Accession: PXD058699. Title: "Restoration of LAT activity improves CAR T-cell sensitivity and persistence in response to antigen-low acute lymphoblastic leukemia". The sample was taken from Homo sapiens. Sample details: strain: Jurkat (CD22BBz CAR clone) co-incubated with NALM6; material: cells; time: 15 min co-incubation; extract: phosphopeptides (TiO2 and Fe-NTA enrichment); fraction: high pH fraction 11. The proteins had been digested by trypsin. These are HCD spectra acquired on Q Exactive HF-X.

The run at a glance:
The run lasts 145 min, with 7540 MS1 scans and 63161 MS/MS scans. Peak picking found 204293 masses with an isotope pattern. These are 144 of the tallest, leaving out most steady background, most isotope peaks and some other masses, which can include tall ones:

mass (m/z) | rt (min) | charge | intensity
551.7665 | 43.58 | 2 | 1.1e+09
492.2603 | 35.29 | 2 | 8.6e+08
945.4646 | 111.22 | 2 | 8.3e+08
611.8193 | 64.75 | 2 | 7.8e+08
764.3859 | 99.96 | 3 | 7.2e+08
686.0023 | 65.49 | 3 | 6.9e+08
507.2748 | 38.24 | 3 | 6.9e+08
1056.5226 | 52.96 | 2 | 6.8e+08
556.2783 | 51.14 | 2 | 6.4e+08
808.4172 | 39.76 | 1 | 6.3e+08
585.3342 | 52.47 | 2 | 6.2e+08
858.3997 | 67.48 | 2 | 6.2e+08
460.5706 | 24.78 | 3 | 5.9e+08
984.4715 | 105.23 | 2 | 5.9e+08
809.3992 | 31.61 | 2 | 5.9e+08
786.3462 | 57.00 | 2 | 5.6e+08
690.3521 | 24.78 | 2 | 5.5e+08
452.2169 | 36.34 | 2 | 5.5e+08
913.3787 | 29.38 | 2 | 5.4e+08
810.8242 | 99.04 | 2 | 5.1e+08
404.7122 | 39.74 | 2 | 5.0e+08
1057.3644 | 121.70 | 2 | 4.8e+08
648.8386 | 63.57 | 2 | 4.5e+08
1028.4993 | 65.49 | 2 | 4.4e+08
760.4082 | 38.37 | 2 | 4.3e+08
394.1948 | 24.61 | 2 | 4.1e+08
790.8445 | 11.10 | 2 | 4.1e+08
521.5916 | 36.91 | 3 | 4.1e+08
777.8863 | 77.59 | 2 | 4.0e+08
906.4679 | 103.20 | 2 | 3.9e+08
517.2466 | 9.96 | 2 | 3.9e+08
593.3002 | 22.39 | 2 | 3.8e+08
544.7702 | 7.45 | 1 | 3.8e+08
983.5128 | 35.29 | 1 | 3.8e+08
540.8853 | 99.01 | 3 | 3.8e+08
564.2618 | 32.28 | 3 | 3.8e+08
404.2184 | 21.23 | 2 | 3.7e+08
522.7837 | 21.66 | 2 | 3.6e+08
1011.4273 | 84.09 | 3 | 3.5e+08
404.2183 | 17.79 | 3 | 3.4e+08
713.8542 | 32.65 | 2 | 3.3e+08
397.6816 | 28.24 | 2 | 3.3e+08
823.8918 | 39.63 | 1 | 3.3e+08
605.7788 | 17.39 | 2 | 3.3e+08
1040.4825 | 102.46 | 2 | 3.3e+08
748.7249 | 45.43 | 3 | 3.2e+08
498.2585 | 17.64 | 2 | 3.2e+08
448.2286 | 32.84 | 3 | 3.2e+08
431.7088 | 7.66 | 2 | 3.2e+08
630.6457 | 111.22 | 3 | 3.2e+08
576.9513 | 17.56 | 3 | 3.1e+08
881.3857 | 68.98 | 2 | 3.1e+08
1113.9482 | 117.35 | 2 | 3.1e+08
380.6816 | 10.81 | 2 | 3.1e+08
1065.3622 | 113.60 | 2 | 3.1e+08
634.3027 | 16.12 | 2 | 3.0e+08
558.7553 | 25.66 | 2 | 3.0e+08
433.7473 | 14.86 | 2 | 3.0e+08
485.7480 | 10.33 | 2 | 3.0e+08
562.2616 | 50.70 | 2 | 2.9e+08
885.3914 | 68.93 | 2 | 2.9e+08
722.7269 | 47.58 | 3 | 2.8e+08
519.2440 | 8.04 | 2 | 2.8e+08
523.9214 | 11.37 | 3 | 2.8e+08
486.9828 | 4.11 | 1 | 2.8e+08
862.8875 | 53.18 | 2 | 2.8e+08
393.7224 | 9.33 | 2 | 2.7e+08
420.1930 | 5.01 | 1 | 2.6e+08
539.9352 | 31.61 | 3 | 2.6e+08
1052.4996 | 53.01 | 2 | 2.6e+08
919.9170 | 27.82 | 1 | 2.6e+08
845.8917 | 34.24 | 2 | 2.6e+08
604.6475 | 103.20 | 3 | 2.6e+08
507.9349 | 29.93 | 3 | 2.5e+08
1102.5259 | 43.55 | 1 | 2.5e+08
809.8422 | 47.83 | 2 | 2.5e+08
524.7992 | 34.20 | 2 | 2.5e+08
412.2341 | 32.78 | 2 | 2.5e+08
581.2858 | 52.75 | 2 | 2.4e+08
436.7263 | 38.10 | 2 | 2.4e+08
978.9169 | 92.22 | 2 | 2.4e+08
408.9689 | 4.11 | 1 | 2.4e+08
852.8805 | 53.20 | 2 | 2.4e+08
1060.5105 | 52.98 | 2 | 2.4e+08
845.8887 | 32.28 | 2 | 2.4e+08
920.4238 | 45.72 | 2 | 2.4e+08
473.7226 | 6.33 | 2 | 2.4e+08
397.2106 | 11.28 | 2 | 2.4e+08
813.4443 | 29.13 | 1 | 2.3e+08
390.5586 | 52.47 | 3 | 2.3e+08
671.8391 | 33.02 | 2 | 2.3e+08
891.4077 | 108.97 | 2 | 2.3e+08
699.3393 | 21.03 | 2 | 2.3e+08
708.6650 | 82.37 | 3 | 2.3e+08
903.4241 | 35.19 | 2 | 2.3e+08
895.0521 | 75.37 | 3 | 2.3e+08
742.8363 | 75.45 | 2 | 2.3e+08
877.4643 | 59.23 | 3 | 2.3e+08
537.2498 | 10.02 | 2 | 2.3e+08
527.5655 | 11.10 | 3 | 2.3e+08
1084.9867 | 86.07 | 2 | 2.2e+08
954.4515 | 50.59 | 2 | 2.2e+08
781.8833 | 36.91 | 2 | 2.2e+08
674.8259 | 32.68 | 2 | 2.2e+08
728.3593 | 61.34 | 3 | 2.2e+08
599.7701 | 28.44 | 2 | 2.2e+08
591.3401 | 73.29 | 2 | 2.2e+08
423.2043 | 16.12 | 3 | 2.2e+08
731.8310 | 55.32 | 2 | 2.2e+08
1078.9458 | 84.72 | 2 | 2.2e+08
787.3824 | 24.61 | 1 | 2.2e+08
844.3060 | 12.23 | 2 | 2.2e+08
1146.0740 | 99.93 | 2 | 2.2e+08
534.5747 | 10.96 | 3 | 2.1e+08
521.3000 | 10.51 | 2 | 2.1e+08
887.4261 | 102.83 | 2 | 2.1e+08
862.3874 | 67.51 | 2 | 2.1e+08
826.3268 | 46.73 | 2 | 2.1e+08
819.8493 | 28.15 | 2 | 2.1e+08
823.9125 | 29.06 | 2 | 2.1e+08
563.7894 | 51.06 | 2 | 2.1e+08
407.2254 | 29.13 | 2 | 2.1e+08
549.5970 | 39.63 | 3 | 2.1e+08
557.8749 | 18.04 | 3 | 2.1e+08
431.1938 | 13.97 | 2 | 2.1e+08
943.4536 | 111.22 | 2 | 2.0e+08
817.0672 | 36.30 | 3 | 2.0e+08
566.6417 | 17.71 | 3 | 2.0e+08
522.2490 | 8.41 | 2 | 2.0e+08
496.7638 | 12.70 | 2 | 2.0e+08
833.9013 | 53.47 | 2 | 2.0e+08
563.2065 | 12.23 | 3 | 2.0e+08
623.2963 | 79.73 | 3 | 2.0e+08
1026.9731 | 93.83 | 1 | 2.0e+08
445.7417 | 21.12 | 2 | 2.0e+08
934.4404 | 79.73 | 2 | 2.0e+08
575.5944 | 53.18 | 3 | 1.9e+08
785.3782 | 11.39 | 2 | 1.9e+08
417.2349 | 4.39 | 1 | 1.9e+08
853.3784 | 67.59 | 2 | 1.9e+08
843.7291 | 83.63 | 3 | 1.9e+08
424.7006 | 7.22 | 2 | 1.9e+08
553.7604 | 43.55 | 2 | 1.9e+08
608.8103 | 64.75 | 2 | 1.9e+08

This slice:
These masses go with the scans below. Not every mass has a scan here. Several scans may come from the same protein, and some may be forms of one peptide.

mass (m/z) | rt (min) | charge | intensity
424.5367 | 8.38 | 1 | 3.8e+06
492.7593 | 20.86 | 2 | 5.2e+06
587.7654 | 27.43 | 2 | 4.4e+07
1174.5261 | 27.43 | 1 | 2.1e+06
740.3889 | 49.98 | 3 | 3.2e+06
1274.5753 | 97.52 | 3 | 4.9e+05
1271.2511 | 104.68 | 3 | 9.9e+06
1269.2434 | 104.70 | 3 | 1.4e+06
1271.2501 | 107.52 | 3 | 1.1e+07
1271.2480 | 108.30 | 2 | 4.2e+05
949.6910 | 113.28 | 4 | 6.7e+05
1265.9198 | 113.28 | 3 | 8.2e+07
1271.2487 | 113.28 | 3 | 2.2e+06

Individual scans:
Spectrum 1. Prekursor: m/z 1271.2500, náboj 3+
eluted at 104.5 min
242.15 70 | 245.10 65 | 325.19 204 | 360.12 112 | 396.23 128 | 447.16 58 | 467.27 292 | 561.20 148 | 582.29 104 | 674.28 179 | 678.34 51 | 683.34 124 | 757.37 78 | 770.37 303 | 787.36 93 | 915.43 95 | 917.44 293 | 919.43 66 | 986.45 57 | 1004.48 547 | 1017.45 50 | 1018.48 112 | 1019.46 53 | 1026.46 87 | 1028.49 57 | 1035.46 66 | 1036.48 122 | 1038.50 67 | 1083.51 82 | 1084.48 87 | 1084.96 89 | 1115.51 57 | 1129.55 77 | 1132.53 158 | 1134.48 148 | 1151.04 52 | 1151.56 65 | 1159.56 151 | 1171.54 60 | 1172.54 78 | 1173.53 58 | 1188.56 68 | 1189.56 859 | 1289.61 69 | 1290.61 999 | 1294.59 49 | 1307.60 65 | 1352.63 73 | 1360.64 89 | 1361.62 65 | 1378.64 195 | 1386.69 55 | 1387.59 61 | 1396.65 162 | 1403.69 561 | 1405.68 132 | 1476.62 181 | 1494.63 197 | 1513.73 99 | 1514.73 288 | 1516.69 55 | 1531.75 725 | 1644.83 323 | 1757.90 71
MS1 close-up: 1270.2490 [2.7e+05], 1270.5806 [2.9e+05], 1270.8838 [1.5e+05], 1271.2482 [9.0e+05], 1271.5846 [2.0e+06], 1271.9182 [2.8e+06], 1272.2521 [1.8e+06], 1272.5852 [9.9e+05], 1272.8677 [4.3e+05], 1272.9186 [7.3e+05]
Matched peaks: IQ internal 242.15 | PM(+15.99) internal 245.10 | y3 325.19 | PM(+15.99)D internal 360.12 | y4 396.23 | PM(+15.99)DS internal 447.16 | y5 467.27 | PM(+15.99)DSN internal 561.20 | y6 582.29 | PM(+15.99)DSNL internal 674.28 | PNVHMV internal 678.34 | y7 683.34 | y15-H2O²⁺ 757.37 | y8 770.37 | y9 917.44 | y10 1004.48 | b20-H3PO4²⁺ 1035.46 | b10-H3PO4 1036.48 | y11-NH3 1115.51 | y11 1132.53 | y22-NH3²⁺ 1151.04 | y22²⁺ 1159.56 | y12-H2O 1171.54 | y12-H2O 13C 1172.54 | y12 1189.56 | y13 1290.61 | b14-H3PO4 1396.65 | y14 1403.69 | b14-H2O 1476.62 | b14 1494.63 | y15-H2O 1513.73 | y15-NH3 1514.73 | y15 1531.75 | y16 1644.83
Top candidate: STST(+79.97)PNVHMVSTTAPM(+15.99)DSNLIQLTGQSFSTDAAGSR(+6.02) (confidence 55%); else STS(+79.97)TPNVHMVSTTAPM(+15.99)DSNLIQLTGQSFSTDAAGSR(+6.02) (confidence 20%); else S(+79.97)TSTPNVHMVSTTAPM(+15.99)DSNLIQLTGQSFSTDAAGSR(+6.02) (confidence 10%); else ST(+79.97)STPNVHMVSTTAPM(+15.99)DSNLIQLTGQSFSTDAAGSR(+6.02) (confidence 5%)
Protein: Serine/threonine-protein kinase A-Raf (ARAF, P10398)

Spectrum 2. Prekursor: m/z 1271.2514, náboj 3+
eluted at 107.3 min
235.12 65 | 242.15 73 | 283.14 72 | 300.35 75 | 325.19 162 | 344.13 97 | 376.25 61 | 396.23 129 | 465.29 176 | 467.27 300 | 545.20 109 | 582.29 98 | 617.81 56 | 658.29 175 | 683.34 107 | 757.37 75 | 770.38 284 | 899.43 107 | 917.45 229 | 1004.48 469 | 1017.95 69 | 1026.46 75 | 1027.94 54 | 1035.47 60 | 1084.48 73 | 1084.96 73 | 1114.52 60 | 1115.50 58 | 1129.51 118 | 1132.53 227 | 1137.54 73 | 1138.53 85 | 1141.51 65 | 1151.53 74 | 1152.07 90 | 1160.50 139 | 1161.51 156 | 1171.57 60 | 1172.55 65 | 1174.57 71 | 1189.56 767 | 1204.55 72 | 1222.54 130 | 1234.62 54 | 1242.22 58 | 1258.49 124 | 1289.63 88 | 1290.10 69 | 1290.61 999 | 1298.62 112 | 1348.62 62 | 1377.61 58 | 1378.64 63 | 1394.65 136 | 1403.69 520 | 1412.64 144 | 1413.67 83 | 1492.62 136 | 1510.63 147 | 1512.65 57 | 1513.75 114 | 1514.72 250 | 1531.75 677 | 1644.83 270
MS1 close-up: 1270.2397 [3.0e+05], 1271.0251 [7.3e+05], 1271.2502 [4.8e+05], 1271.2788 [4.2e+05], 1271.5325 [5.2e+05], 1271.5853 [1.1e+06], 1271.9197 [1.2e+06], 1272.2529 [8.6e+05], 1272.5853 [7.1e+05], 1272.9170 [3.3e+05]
Matched peaks: IQ internal 242.15 | y3 325.19 | PMD internal 344.13 | y4 396.23 | y5 467.27 | y6 582.29 | y7 683.34 | y15-H2O²⁺ 757.37 | y8 770.38 | y9-H2O 899.43 | y9 917.45 | y10 1004.48 | b20-H3PO4²⁺ 1035.47 | y11-H2O 1114.52 | y11-NH3 1115.50 | y11 1132.53 | y12-NH3 1172.55 | y12 1189.56 | y13 1290.61 | y14 1403.69 | b14-H2O 1412.64 | y15-H2O 1513.75 | y15-NH3 1514.72 | y15 1531.75 | y16 1644.83
Top candidate: STSTPNVHM(+15.99)VSTTAPMDS(+79.97)NLIQLTGQSFSTDAAGSR(+6.02) (confidence 35%); else STST(+79.97)PNVHMVSTTAPM(+15.99)DSNLIQLTGQSFSTDAAGSR(+6.02) (confidence 25%); else STSTPNVHMVS(+79.97)TTAPM(+15.99)DSNLIQLTGQSFSTDAAGSR(+6.02) (confidence 10%); else STS(+79.97)TPNVHMVSTTAPM(+15.99)DSNLIQLTGQSFSTDAAGSR(+6.02) (confidence 10%); else other (confidence 20%)
Protein: Serine/threonine-protein kinase A-Raf (ARAF, P10398), if the peptide is right

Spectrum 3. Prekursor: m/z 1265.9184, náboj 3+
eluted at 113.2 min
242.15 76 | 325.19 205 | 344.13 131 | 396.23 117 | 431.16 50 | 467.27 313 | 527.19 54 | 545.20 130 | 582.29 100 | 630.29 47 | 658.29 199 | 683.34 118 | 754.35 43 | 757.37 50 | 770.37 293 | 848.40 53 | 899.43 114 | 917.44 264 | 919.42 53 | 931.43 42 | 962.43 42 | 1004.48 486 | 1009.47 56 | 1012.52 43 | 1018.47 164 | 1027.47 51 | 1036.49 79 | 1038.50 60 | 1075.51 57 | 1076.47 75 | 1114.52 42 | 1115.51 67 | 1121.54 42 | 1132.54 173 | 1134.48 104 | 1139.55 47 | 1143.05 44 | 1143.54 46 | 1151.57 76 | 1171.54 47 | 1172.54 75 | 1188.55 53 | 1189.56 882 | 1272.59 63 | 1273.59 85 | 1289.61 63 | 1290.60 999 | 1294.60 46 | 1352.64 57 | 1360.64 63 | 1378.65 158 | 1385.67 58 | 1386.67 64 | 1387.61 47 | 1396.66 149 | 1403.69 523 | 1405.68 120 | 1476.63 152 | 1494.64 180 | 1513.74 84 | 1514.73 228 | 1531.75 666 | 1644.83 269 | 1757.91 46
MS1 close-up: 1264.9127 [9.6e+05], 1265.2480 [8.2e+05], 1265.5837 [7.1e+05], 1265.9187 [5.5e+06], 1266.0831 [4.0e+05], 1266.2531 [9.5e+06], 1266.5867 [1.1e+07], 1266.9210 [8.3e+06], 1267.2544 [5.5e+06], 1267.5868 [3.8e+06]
Matched peaks: IQ internal 242.15 | y3 325.19 | PMD internal 344.13 | y4 396.23 | PMDS internal 431.16 | y5 467.27 | PMDSN internal 545.20 | y6 582.29 | PMDSNL internal 658.29 | y7 683.34 | y15-H2O²⁺ 757.37 | y8 770.37 | y9-H2O 899.43 | y9 917.44 | y10 1004.48 | b20-H3PO4²⁺ 1027.47 | b10-H3PO4 1036.49 | b20²⁺ 1076.47 | y11-H2O 1114.52 | y11-NH3 1115.51 | y11 1132.54 | b10 1134.48 | y22-NH3²⁺ 1143.05 | y22²⁺ 1151.57 | y12-H2O 1171.54 | y12-NH3 1172.54 | y12 1189.56 | y13-H2O 1272.59 | y13-NH3 1273.59 | y13 1290.60 | y14-H2O 1385.67 | y14-NH3 1386.67 | y14 1403.69 | b14-H2O 1476.63 | b14 1494.64 | y15-H2O 1513.74 | y15-NH3 1514.73 | y15 1531.75 | y16 1644.83 | y17 1757.91
Top candidate: STST(+79.97)PNVHMVSTTAPMDSNLIQLTGQSFSTDAAGSR(+6.02) (confidence 55%); else STS(+79.97)TPNVHMVSTTAPMDSNLIQLTGQSFSTDAAGSR(+6.02) (confidence 20%); else ST(+79.97)STPNVHMVSTTAPMDSNLIQLTGQSFSTDAAGSR(+6.02) (confidence 5%); else S(+79.97)TSTPNVHMVSTTAPMDSNLIQLTGQSFSTDAAGSR(+6.02) (confidence 5%)
Protein: Serine/threonine-protein kinase A-Raf (ARAF, P10398)

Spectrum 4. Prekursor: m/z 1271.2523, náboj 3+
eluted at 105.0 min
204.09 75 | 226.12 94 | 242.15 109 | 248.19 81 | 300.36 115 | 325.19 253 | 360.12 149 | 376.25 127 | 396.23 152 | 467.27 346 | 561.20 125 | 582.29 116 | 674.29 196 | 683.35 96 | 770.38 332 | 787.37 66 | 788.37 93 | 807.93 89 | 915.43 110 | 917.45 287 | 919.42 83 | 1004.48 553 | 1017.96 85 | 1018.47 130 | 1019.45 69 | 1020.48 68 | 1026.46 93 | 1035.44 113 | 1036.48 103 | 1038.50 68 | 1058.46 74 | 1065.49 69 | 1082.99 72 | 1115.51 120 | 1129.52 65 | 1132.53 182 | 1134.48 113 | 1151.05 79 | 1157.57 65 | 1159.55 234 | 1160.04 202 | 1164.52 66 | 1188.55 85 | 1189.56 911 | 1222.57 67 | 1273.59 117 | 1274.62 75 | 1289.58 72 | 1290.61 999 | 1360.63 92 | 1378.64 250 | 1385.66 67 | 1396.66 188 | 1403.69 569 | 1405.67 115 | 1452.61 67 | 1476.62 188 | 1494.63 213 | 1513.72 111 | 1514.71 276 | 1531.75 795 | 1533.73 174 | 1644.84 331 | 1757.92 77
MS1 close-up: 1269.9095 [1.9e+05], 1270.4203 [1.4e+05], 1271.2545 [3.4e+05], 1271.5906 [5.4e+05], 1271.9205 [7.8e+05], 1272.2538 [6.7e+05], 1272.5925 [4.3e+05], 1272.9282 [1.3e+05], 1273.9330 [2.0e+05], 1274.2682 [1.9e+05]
Matched peaks: IQ internal 242.15 | y3 325.19 | PM(+15.99)D internal 360.12 | y4 396.23 | y5 467.27 | PM(+15.99)DSN internal 561.20 | y6 582.29 | PM(+15.99)DSNL internal 674.29 | y7 683.35 | y8 770.38 | y9 917.45 | y10 1004.48 | b10-H3PO4 1036.48 | y11-NH3 1115.51 | y11 1132.53 | b10 1134.48 | y22-NH3²⁺ 1151.05 | y22²⁺ 1159.55 | y12 1189.56 | y13-NH3 1273.59 | y13 1290.61 | y14-H2O 1385.66 | b14-H3PO4 1396.66 | y14 1403.69 | b14-H2O 1476.62 | b14 1494.63 | y15-H2O 1513.72 | y15-NH3 1514.71 | y15 1531.75 | y16 1644.84 | y17 1757.92
Top candidate: STST(+79.97)PNVHMVSTTAPM(+15.99)DSNLIQLTGQSFSTDAAGSR(+6.02) (confidence 50%); else STS(+79.97)TPNVHMVSTTAPM(+15.99)DSNLIQLTGQSFSTDAAGSR(+6.02) (confidence 20%); else S(+79.97)TSTPNVHMVSTTAPM(+15.99)DSNLIQLTGQSFSTDAAGSR(+6.02) (confidence 10%); else ST(+79.97)STPNVHMVSTTAPM(+15.99)DSNLIQLTGQSFSTDAAGSR(+6.02) (confidence 5%); else other (confidence 15%)
Protein: Serine/threonine-protein kinase A-Raf (ARAF, P10398)

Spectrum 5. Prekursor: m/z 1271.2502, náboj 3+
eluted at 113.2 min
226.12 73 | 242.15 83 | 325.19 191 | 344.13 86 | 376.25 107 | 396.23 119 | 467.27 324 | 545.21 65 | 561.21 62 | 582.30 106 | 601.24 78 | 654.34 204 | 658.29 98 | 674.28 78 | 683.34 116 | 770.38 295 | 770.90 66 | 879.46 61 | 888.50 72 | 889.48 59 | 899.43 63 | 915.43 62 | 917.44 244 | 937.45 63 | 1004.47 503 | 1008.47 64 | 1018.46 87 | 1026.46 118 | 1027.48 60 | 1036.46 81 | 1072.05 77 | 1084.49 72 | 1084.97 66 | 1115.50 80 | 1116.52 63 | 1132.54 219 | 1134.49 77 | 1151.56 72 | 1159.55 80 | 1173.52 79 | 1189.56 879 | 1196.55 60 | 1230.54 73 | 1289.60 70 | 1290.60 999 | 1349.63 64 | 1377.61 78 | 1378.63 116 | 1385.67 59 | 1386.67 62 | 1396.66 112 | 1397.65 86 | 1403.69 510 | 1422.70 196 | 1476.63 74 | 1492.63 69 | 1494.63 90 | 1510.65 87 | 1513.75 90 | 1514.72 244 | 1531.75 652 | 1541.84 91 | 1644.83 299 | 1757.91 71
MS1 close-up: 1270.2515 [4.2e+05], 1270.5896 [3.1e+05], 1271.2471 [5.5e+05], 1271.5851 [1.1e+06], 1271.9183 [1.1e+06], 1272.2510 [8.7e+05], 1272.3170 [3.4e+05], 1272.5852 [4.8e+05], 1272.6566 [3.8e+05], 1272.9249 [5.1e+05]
Matched peaks: IQ internal 242.15 | y3 325.19 | y4 396.23 | y5 467.27 | y6 582.30 | PM(+15.99)DSNL internal 674.28 | y7 683.34 | y8 770.38 | y17²⁺ 879.46 | y9-H2O 899.43 | y9 917.44 | y10 1004.47 | y11-NH3 1115.50 | y11 1132.54 | y22²⁺ 1159.55 | y12 1189.56 | y13 1290.60 | y14-H2O 1385.67 | y14-NH3 1386.67 | b14-H3PO4 1396.66 | y14 1403.69 | b14-H2O 1476.63 | b14 1494.63 | y15-H2O 1513.75 | y15-NH3 1514.72 | y15 1531.75 | y16 1644.83 | y17 1757.91
Top candidate: S(+79.97)TSTPNVHMVSTTAPM(+15.99)DSNLIQLTGQSFSTDAAGSR(+6.02) (confidence 40%); else STST(+79.97)PNVHM(+15.99)VSTTAPMDSNLIQLTGQSFSTDAAGSR(+6.02) (confidence 25%); else STS(+79.97)TPNVHM(+15.99)VSTTAPMDSNLIQLTGQSFSTDAAGSR(+6.02) (confidence 10%); else STSTPNVHM(+15.99)VS(+79.97)TTAPMDSNLIQLTGQSFSTDAAGSR(+6.02) (confidence 5%); else other (confidence 20%)
Protein: Serine/threonine-protein kinase A-Raf (ARAF, P10398), if the peptide is right

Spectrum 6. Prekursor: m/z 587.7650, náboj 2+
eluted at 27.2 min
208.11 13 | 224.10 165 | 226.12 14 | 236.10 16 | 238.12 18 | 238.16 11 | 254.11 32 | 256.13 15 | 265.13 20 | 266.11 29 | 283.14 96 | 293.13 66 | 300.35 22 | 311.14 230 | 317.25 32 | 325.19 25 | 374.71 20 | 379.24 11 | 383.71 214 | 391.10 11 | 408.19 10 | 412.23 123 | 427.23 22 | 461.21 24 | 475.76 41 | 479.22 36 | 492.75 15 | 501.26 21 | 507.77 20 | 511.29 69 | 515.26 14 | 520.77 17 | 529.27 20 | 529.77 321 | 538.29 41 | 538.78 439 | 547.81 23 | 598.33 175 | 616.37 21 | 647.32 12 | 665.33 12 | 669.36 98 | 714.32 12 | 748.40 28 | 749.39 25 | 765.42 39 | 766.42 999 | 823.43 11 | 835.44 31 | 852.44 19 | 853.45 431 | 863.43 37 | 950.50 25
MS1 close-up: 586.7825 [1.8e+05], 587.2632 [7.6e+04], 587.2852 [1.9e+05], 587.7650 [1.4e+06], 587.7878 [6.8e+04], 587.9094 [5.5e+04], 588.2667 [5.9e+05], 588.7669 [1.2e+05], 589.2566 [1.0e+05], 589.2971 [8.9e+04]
Matched peaks: b3-H3PO4 224.10 | SPA-H2O internal 238.12 | y2 238.16 | SPA internal 256.13 | b4-H3PO4 311.14 | y3 325.19 | y8-H2O²⁺ 374.71 | y8²⁺ 383.71 | b4-H2O 391.10 | b5-H3PO4 408.19 | y4 412.23 | y9²⁺ 427.23 | y10²⁺ 475.76 | b6-H3PO4 479.22 | y5 511.29 | p-H3PO4²⁺ 538.78 | y6 598.33 | b8-H3PO4 665.33 | y7 669.36 | y8-H2O 748.40 | y8-NH3 749.39 | y8 766.42 | y9-H2O 835.44 | y9 853.45 | y10 950.50
Top candidate: GS(+79.97)PSPASVSSGR(+6.02) (confidence 99%)
Protein: Serine/threonine-protein kinase A-Raf (ARAF, P10398)

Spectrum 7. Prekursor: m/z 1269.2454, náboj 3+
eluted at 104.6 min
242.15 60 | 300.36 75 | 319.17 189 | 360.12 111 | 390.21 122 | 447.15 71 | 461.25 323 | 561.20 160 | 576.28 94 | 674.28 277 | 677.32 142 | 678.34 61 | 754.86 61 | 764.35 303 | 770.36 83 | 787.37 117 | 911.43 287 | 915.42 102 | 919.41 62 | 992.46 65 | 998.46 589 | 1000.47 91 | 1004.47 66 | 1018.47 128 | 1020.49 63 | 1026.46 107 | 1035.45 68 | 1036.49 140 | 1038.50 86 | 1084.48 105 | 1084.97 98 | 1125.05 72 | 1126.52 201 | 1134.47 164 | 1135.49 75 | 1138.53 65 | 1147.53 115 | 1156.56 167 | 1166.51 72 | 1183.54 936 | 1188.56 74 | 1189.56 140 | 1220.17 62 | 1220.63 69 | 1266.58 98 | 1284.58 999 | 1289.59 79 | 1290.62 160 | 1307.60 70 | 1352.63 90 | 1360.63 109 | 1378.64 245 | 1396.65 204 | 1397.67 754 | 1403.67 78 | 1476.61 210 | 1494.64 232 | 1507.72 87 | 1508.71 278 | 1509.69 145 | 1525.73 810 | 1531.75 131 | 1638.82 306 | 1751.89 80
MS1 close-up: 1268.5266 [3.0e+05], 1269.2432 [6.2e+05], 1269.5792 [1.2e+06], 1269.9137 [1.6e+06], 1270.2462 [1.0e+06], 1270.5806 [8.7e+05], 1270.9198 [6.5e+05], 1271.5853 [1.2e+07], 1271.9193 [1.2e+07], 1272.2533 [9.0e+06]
Matched peaks: IQ internal 242.15 | y3 319.17 | PM(+15.99)D internal 360.12 | y4 390.21 | PM(+15.99)DS internal 447.15 | y5 461.25 | PM(+15.99)DSN internal 561.20 | y6 576.28 | PM(+15.99)DSNL internal 674.28 | y7 677.32 | PNVHMV internal 678.34 | y15-NH3²⁺ 754.86 | y8 764.35 | y9 911.43 | y10 998.46 | b10-H3PO4 1036.49 | y11 1126.52 | b10 1134.47 | y22²⁺ 1156.56 | y12-NH3 1166.51 | y12 1183.54 | y13-H2O 1266.58 | y13 1284.58 | b14-H3PO4 1396.65 | y14 1397.67 | b14-H2O 1476.61 | b14 1494.64 | y15-H2O 1507.72 | y15-NH3 1508.71 | y15 1525.73 | y16 1638.82 | y17 1751.89
Top candidate: STST(+79.97)PNVHMVSTTAPM(+15.99)DSNLIQLTGQSFSTDAAGSR (confidence 50%); else STS(+79.97)TPNVHMVSTTAPM(+15.99)DSNLIQLTGQSFSTDAAGSR (confidence 20%); else S(+79.97)TSTPNVHMVSTTAPM(+15.99)DSNLIQLTGQSFSTDAAGSR (confidence 10%); else ST(+79.97)STPNVHMVSTTAPM(+15.99)DSNLIQLTGQSFSTDAAGSR (confidence 5%)
Protein: Serine/threonine-protein kinase A-Raf (ARAF, P10398)

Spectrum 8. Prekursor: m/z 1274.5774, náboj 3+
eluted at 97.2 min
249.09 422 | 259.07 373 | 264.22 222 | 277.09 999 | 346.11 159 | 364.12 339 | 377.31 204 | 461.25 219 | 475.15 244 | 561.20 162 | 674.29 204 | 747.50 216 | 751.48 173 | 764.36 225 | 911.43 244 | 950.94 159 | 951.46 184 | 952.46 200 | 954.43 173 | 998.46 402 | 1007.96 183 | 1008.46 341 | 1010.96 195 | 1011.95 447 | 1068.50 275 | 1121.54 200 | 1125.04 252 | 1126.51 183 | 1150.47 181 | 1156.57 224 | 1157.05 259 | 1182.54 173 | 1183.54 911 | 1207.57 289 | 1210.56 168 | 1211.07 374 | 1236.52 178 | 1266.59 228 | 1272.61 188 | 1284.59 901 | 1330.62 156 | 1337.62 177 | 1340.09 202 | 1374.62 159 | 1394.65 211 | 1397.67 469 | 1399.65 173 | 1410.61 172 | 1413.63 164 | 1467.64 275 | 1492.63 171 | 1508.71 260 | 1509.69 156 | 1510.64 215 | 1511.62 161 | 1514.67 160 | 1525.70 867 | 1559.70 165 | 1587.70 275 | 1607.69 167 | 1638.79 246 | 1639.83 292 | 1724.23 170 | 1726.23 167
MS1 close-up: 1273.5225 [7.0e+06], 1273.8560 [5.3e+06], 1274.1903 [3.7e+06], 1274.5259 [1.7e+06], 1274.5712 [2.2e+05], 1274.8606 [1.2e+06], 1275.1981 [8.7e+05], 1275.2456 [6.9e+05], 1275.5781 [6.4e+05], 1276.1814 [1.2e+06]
Matched peaks: y5 461.25 | PM(+15.99)DSN internal 561.20 | PM(+15.99)DSNL internal 674.29 | y8 764.36 | y9 911.43 | y10 998.46 | y11 1126.51 | b10 1150.47 | y22²⁺ 1156.57 | y12 1183.54 | y13-H2O 1266.59 | y13 1284.59 | b25-NH3²⁺ 1340.09 | y14 1397.67 | b14-H2O 1492.63 | y15-NH3 1508.71 | b14 1510.64 | b15 1607.69 | y16 1638.79
Top candidate: STST(+79.97)PNVHM(+15.99)VSTTAPM(+15.99)DSNLIQLTGQSFSTDAAGSR (confidence 45%); else S(+79.97)TSTPNVHM(+15.99)VSTTAPM(+15.99)DSNLIQLTGQSFSTDAAGSR (confidence 20%); else STS(+79.97)TPNVHM(+15.99)VSTTAPM(+15.99)DSNLIQLTGQSFSTDAAGSR (confidence 15%); else ST(+79.97)STPNVHM(+15.99)VSTTAPM(+15.99)DSNLIQLTGQSFSTDAAGSR (confidence 5%)
Protein: Serine/threonine-protein kinase A-Raf (ARAF, P10398)

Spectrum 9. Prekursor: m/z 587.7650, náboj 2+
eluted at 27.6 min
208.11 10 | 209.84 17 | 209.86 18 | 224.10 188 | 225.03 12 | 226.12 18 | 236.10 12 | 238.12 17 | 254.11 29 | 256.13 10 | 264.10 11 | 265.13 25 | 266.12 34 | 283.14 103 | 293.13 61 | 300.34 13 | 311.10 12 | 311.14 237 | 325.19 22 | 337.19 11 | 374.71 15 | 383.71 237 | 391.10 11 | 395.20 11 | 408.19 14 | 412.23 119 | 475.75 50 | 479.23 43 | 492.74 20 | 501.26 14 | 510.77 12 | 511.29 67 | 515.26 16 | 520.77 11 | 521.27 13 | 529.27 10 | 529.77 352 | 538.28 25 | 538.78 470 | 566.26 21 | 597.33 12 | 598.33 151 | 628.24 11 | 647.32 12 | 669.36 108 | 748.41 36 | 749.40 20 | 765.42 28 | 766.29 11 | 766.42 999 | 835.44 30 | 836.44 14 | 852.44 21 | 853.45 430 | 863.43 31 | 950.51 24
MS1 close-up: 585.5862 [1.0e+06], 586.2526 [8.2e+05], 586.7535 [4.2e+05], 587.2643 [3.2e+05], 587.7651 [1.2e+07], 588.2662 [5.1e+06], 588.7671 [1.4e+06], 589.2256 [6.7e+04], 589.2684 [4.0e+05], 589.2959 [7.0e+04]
Same precursor as scan 6 and at about the same time. Recurring here: scan 6's y5, y6, y7, y8, y8²⁺, y9, y10 and y10²⁺.
Matched peaks: b3-H3PO4 224.10 | b2 225.03 | SPA-H2O internal 238.12 | SPA internal 256.13 | b4-H3PO4 311.14 | y3 325.19 | y8-H2O²⁺ 374.71 | y8²⁺ 383.71 | b4-H2O 391.10 | y4-NH3 395.20 | b5-H3PO4 408.19 | y4 412.23 | y10²⁺ 475.75 | b6-H3PO4 479.23 | y5 511.29 | p-H3PO4²⁺ 538.78 | b7-H3PO4 566.26 | y6 598.33 | y7 669.36 | y8-H2O 748.41 | y8 766.42 | y9-H2O 835.44 | y9 853.45 | y10 950.51
Top candidate: GS(+79.97)PSPASVSSGR(+6.02) (confidence 99%)
Protein: Serine/threonine-protein kinase A-Raf (ARAF, P10398)

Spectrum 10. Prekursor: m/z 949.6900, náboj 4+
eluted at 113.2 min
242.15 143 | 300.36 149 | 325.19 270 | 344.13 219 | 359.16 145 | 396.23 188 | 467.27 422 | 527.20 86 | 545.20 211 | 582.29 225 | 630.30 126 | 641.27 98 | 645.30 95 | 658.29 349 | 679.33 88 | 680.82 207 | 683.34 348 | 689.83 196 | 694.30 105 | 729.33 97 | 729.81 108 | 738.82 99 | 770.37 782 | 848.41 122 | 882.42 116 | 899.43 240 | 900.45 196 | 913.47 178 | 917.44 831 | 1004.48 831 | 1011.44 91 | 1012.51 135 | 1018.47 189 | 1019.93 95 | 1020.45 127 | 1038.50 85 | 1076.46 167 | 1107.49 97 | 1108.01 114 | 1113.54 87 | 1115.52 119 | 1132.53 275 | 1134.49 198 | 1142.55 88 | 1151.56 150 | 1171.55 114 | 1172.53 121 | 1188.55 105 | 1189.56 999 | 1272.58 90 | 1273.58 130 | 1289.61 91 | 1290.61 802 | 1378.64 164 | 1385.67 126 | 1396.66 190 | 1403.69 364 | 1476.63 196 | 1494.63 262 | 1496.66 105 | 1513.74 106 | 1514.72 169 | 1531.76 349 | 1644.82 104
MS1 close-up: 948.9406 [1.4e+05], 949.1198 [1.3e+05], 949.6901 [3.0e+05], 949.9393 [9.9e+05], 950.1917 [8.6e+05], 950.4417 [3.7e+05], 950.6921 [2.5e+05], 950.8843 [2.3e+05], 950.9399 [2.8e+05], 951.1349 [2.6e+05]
Matched peaks: IQ internal 242.15 | y3 325.19 | PMD internal 344.13 | b4-H3PO4 359.16 | y4 396.23 | y5 467.27 | PMDSN internal 545.20 | y6 582.29 | PMDSNL internal 658.29 | y7 683.34 | b14-H2O²⁺ 738.82 | y8 770.37 | y9-H2O 899.43 | y9 917.44 | y10 1004.48 | b20²⁺ 1076.46 | y11-NH3 1115.52 | y11 1132.53 | y22-H2O²⁺ 1142.55 | y22²⁺ 1151.56 | y12-H2O 1171.55 | y12-NH3 1172.53 | y12 1189.56 | y13-H2O 1272.58 | y13-NH3 1273.58 | y13 1290.61 | y14-H2O 1385.67 | y14 1403.69 | b14-H2O 1476.63 | b14 1494.63 | y15-H2O 1513.74 | y15-NH3 1514.72 | y15 1531.76 | y16 1644.82
Top candidate: STST(+79.97)PNVHMVSTTAPMDSNLIQLTGQSFSTDAAGSR(+6.02) (confidence 30%); else S(+79.97)TSTPNVHMVSTTAPMDSNLIQLTGQSFSTDAAGSR(+6.02) (confidence 20%); else STS(+79.97)TPNVHMVSTTAPMDSNLIQLTGQSFSTDAAGSR(+6.02) (confidence 15%); else STSTPNVHMVS(+79.97)TTAPMDSNLIQLTGQSFSTDAAGSR(+6.02) (confidence 10%); else other (confidence 25%)
Protein: Serine/threonine-protein kinase A-Raf (ARAF, P10398), if the peptide is right

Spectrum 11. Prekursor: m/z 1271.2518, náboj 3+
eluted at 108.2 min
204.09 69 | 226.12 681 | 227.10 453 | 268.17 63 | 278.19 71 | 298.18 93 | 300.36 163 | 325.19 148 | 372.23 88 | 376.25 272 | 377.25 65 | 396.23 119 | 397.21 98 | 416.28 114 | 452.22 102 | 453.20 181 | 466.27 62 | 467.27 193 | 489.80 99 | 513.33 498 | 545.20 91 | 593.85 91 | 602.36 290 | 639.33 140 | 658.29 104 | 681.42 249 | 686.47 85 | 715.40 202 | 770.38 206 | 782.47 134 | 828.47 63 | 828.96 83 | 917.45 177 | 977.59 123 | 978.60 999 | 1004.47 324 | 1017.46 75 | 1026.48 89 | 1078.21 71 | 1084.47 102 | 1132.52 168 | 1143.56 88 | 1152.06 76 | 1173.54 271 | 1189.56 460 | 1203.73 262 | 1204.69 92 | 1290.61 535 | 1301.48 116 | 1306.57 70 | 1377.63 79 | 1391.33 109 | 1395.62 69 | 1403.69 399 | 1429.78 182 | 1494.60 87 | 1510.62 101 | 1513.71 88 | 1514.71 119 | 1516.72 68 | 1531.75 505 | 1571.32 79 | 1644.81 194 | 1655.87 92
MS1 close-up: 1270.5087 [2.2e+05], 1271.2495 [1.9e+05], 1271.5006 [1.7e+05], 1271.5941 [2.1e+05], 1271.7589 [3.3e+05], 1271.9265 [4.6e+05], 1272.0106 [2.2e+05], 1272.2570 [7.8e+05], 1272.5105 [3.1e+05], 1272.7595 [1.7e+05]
Matched peaks: y2 268.17 | y3 325.19 | y4 396.23 | y5 467.27 | PMDSN internal 545.20 | PMDSNL internal 658.29 | y8 770.38 | y9 917.45 | y10 1004.47 | b20²⁺ 1084.47 | y11 1132.52 | y12 1189.56 | y13 1290.61 | b26-H2O²⁺ 1395.62 | y14 1403.69 | b14 1510.62 | y15-H2O 1513.71 | y15-NH3 1514.71 | y15 1531.75 | y16 1644.81
Top candidate: STST(+79.97)PNVHM(+15.99)VSTTAPMDSNLIQLTGQSFSTDAAGSR(+6.02) (confidence 40%); else S(+79.97)TSTPNVHM(+15.99)VSTTAPMDSNLIQLTGQSFSTDAAGSR(+6.02) (confidence 20%); else STS(+79.97)TPNVHM(+15.99)VSTTAPMDSNLIQLTGQSFSTDAAGSR(+6.02) (confidence 15%); else STSTPNVHM(+15.99)VS(+79.97)TTAPMDSNLIQLTGQSFSTDAAGSR(+6.02) (confidence 5%); else other (confidence 20%)
Protein: Serine/threonine-protein kinase A-Raf (ARAF, P10398), if the peptide is right

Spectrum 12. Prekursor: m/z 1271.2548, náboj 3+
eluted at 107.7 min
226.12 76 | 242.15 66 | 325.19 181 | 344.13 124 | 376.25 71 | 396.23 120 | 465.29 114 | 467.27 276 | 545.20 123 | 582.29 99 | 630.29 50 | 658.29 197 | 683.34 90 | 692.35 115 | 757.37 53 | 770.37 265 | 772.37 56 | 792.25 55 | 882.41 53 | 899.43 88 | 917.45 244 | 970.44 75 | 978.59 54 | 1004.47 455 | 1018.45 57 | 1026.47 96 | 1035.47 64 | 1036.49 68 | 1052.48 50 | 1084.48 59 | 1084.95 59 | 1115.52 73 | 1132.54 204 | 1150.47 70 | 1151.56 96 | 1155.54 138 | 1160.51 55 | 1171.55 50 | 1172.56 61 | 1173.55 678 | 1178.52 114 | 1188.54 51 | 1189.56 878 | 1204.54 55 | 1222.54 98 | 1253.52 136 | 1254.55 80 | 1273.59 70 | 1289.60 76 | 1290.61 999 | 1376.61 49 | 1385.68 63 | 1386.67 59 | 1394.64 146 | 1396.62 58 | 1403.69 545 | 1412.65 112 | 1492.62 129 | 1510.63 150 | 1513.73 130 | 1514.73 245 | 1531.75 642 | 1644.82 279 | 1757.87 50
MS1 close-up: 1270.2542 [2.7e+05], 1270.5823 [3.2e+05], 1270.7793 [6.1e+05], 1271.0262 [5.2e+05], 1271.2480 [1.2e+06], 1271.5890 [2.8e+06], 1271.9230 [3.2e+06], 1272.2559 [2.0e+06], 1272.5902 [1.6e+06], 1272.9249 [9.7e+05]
Matched peaks: IQ internal 242.15 | y3 325.19 | PMD internal 344.13 | y4 396.23 | y5 467.27 | PMDSN internal 545.20 | y6 582.29 | PMDSNL internal 658.29 | y7 683.34 | y15-H2O²⁺ 757.37 | y8 770.37 | y9-H2O 899.43 | y9 917.45 | y10 1004.47 | b20-H3PO4²⁺ 1035.47 | b10-H3PO4 1052.48 | y11-NH3 1115.52 | y11 1132.54 | b10 1150.47 | y22²⁺ 1151.56 | y12-H2O 1171.55 | y12-H2O 13C 1172.56 | y12 1189.56 | y13-NH3 1273.59 | y13 1290.61 | y14-H2O 1385.68 | y14-NH3 1386.67 | y14 1403.69 | b14-H3PO4 1412.65 | b14-H2O 1492.62 | b14 1510.63 | y15-H2O 1513.73 | y15-NH3 1514.73 | y15 1531.75 | y16 1644.82
Top candidate: STST(+79.97)PNVHM(+15.99)VSTTAPMDSNLIQLTGQSFSTDAAGSR(+6.02) (confidence 50%); else STS(+79.97)TPNVHM(+15.99)VSTTAPMDSNLIQLTGQSFSTDAAGSR(+6.02) (confidence 20%); else S(+79.97)TSTPNVHM(+15.99)VSTTAPMDSNLIQLTGQSFSTDAAGSR(+6.02) (confidence 10%); else ST(+79.97)STPNVHM(+15.99)VSTTAPMDSNLIQLTGQSFSTDAAGSR(+6.02) (confidence 5%)
Protein: Serine/threonine-protein kinase A-Raf (ARAF, P10398)

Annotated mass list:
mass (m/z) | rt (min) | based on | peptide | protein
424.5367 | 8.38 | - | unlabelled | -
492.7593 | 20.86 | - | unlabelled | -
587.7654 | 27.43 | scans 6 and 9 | GS(+79.97)PSPASVSSGR(+6.02) | ARAF
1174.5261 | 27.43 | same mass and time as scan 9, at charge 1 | GS(+79.97)PSPASVSSGR(+6.02) | ARAF
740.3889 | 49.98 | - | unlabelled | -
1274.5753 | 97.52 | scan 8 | STST(+79.97)PNVHM(+15.99)VSTTAPM(+15.99)DSNLIQLTGQSFSTDAAGSR (site uncertain) | ARAF
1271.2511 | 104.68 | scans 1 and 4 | STST(+79.97)PNVHMVSTTAPM(+15.99)DSNLIQLTGQSFSTDAAGSR(+6.02) (site uncertain) | ARAF
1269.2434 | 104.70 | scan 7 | STST(+79.97)PNVHMVSTTAPM(+15.99)DSNLIQLTGQSFSTDAAGSR (site uncertain) | ARAF
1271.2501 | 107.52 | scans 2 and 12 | STST(+79.97)PNVHM(+15.99)VSTTAPMDSNLIQLTGQSFSTDAAGSR(+6.02) (site uncertain) | ARAF
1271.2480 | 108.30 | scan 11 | STST(+79.97)PNVHM(+15.99)VSTTAPMDSNLIQLTGQSFSTDAAGSR(+6.02) (only a guess) | ARAF, if the peptide is right
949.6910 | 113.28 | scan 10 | STST(+79.97)PNVHMVSTTAPMDSNLIQLTGQSFSTDAAGSR(+6.02) (only a guess) | ARAF, if the peptide is right
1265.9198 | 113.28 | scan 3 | STST(+79.97)PNVHMVSTTAPMDSNLIQLTGQSFSTDAAGSR(+6.02) (site uncertain) | ARAF
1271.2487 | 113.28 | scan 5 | S(+79.97)TSTPNVHMVSTTAPM(+15.99)DSNLIQLTGQSFSTDAAGSR(+6.02) (only a guess) | ARAF, if the peptide is right

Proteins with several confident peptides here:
- Scans 1, 3, 4, 6, 7, 8, 9 and 12: 2 peptides of Serine/threonine-protein kinase A-Raf (ARAF, P10398). These scans cover residues 212-247 and 256-267 of its 606 residues. Scans 2, 5, 10 and 11 may belong here too.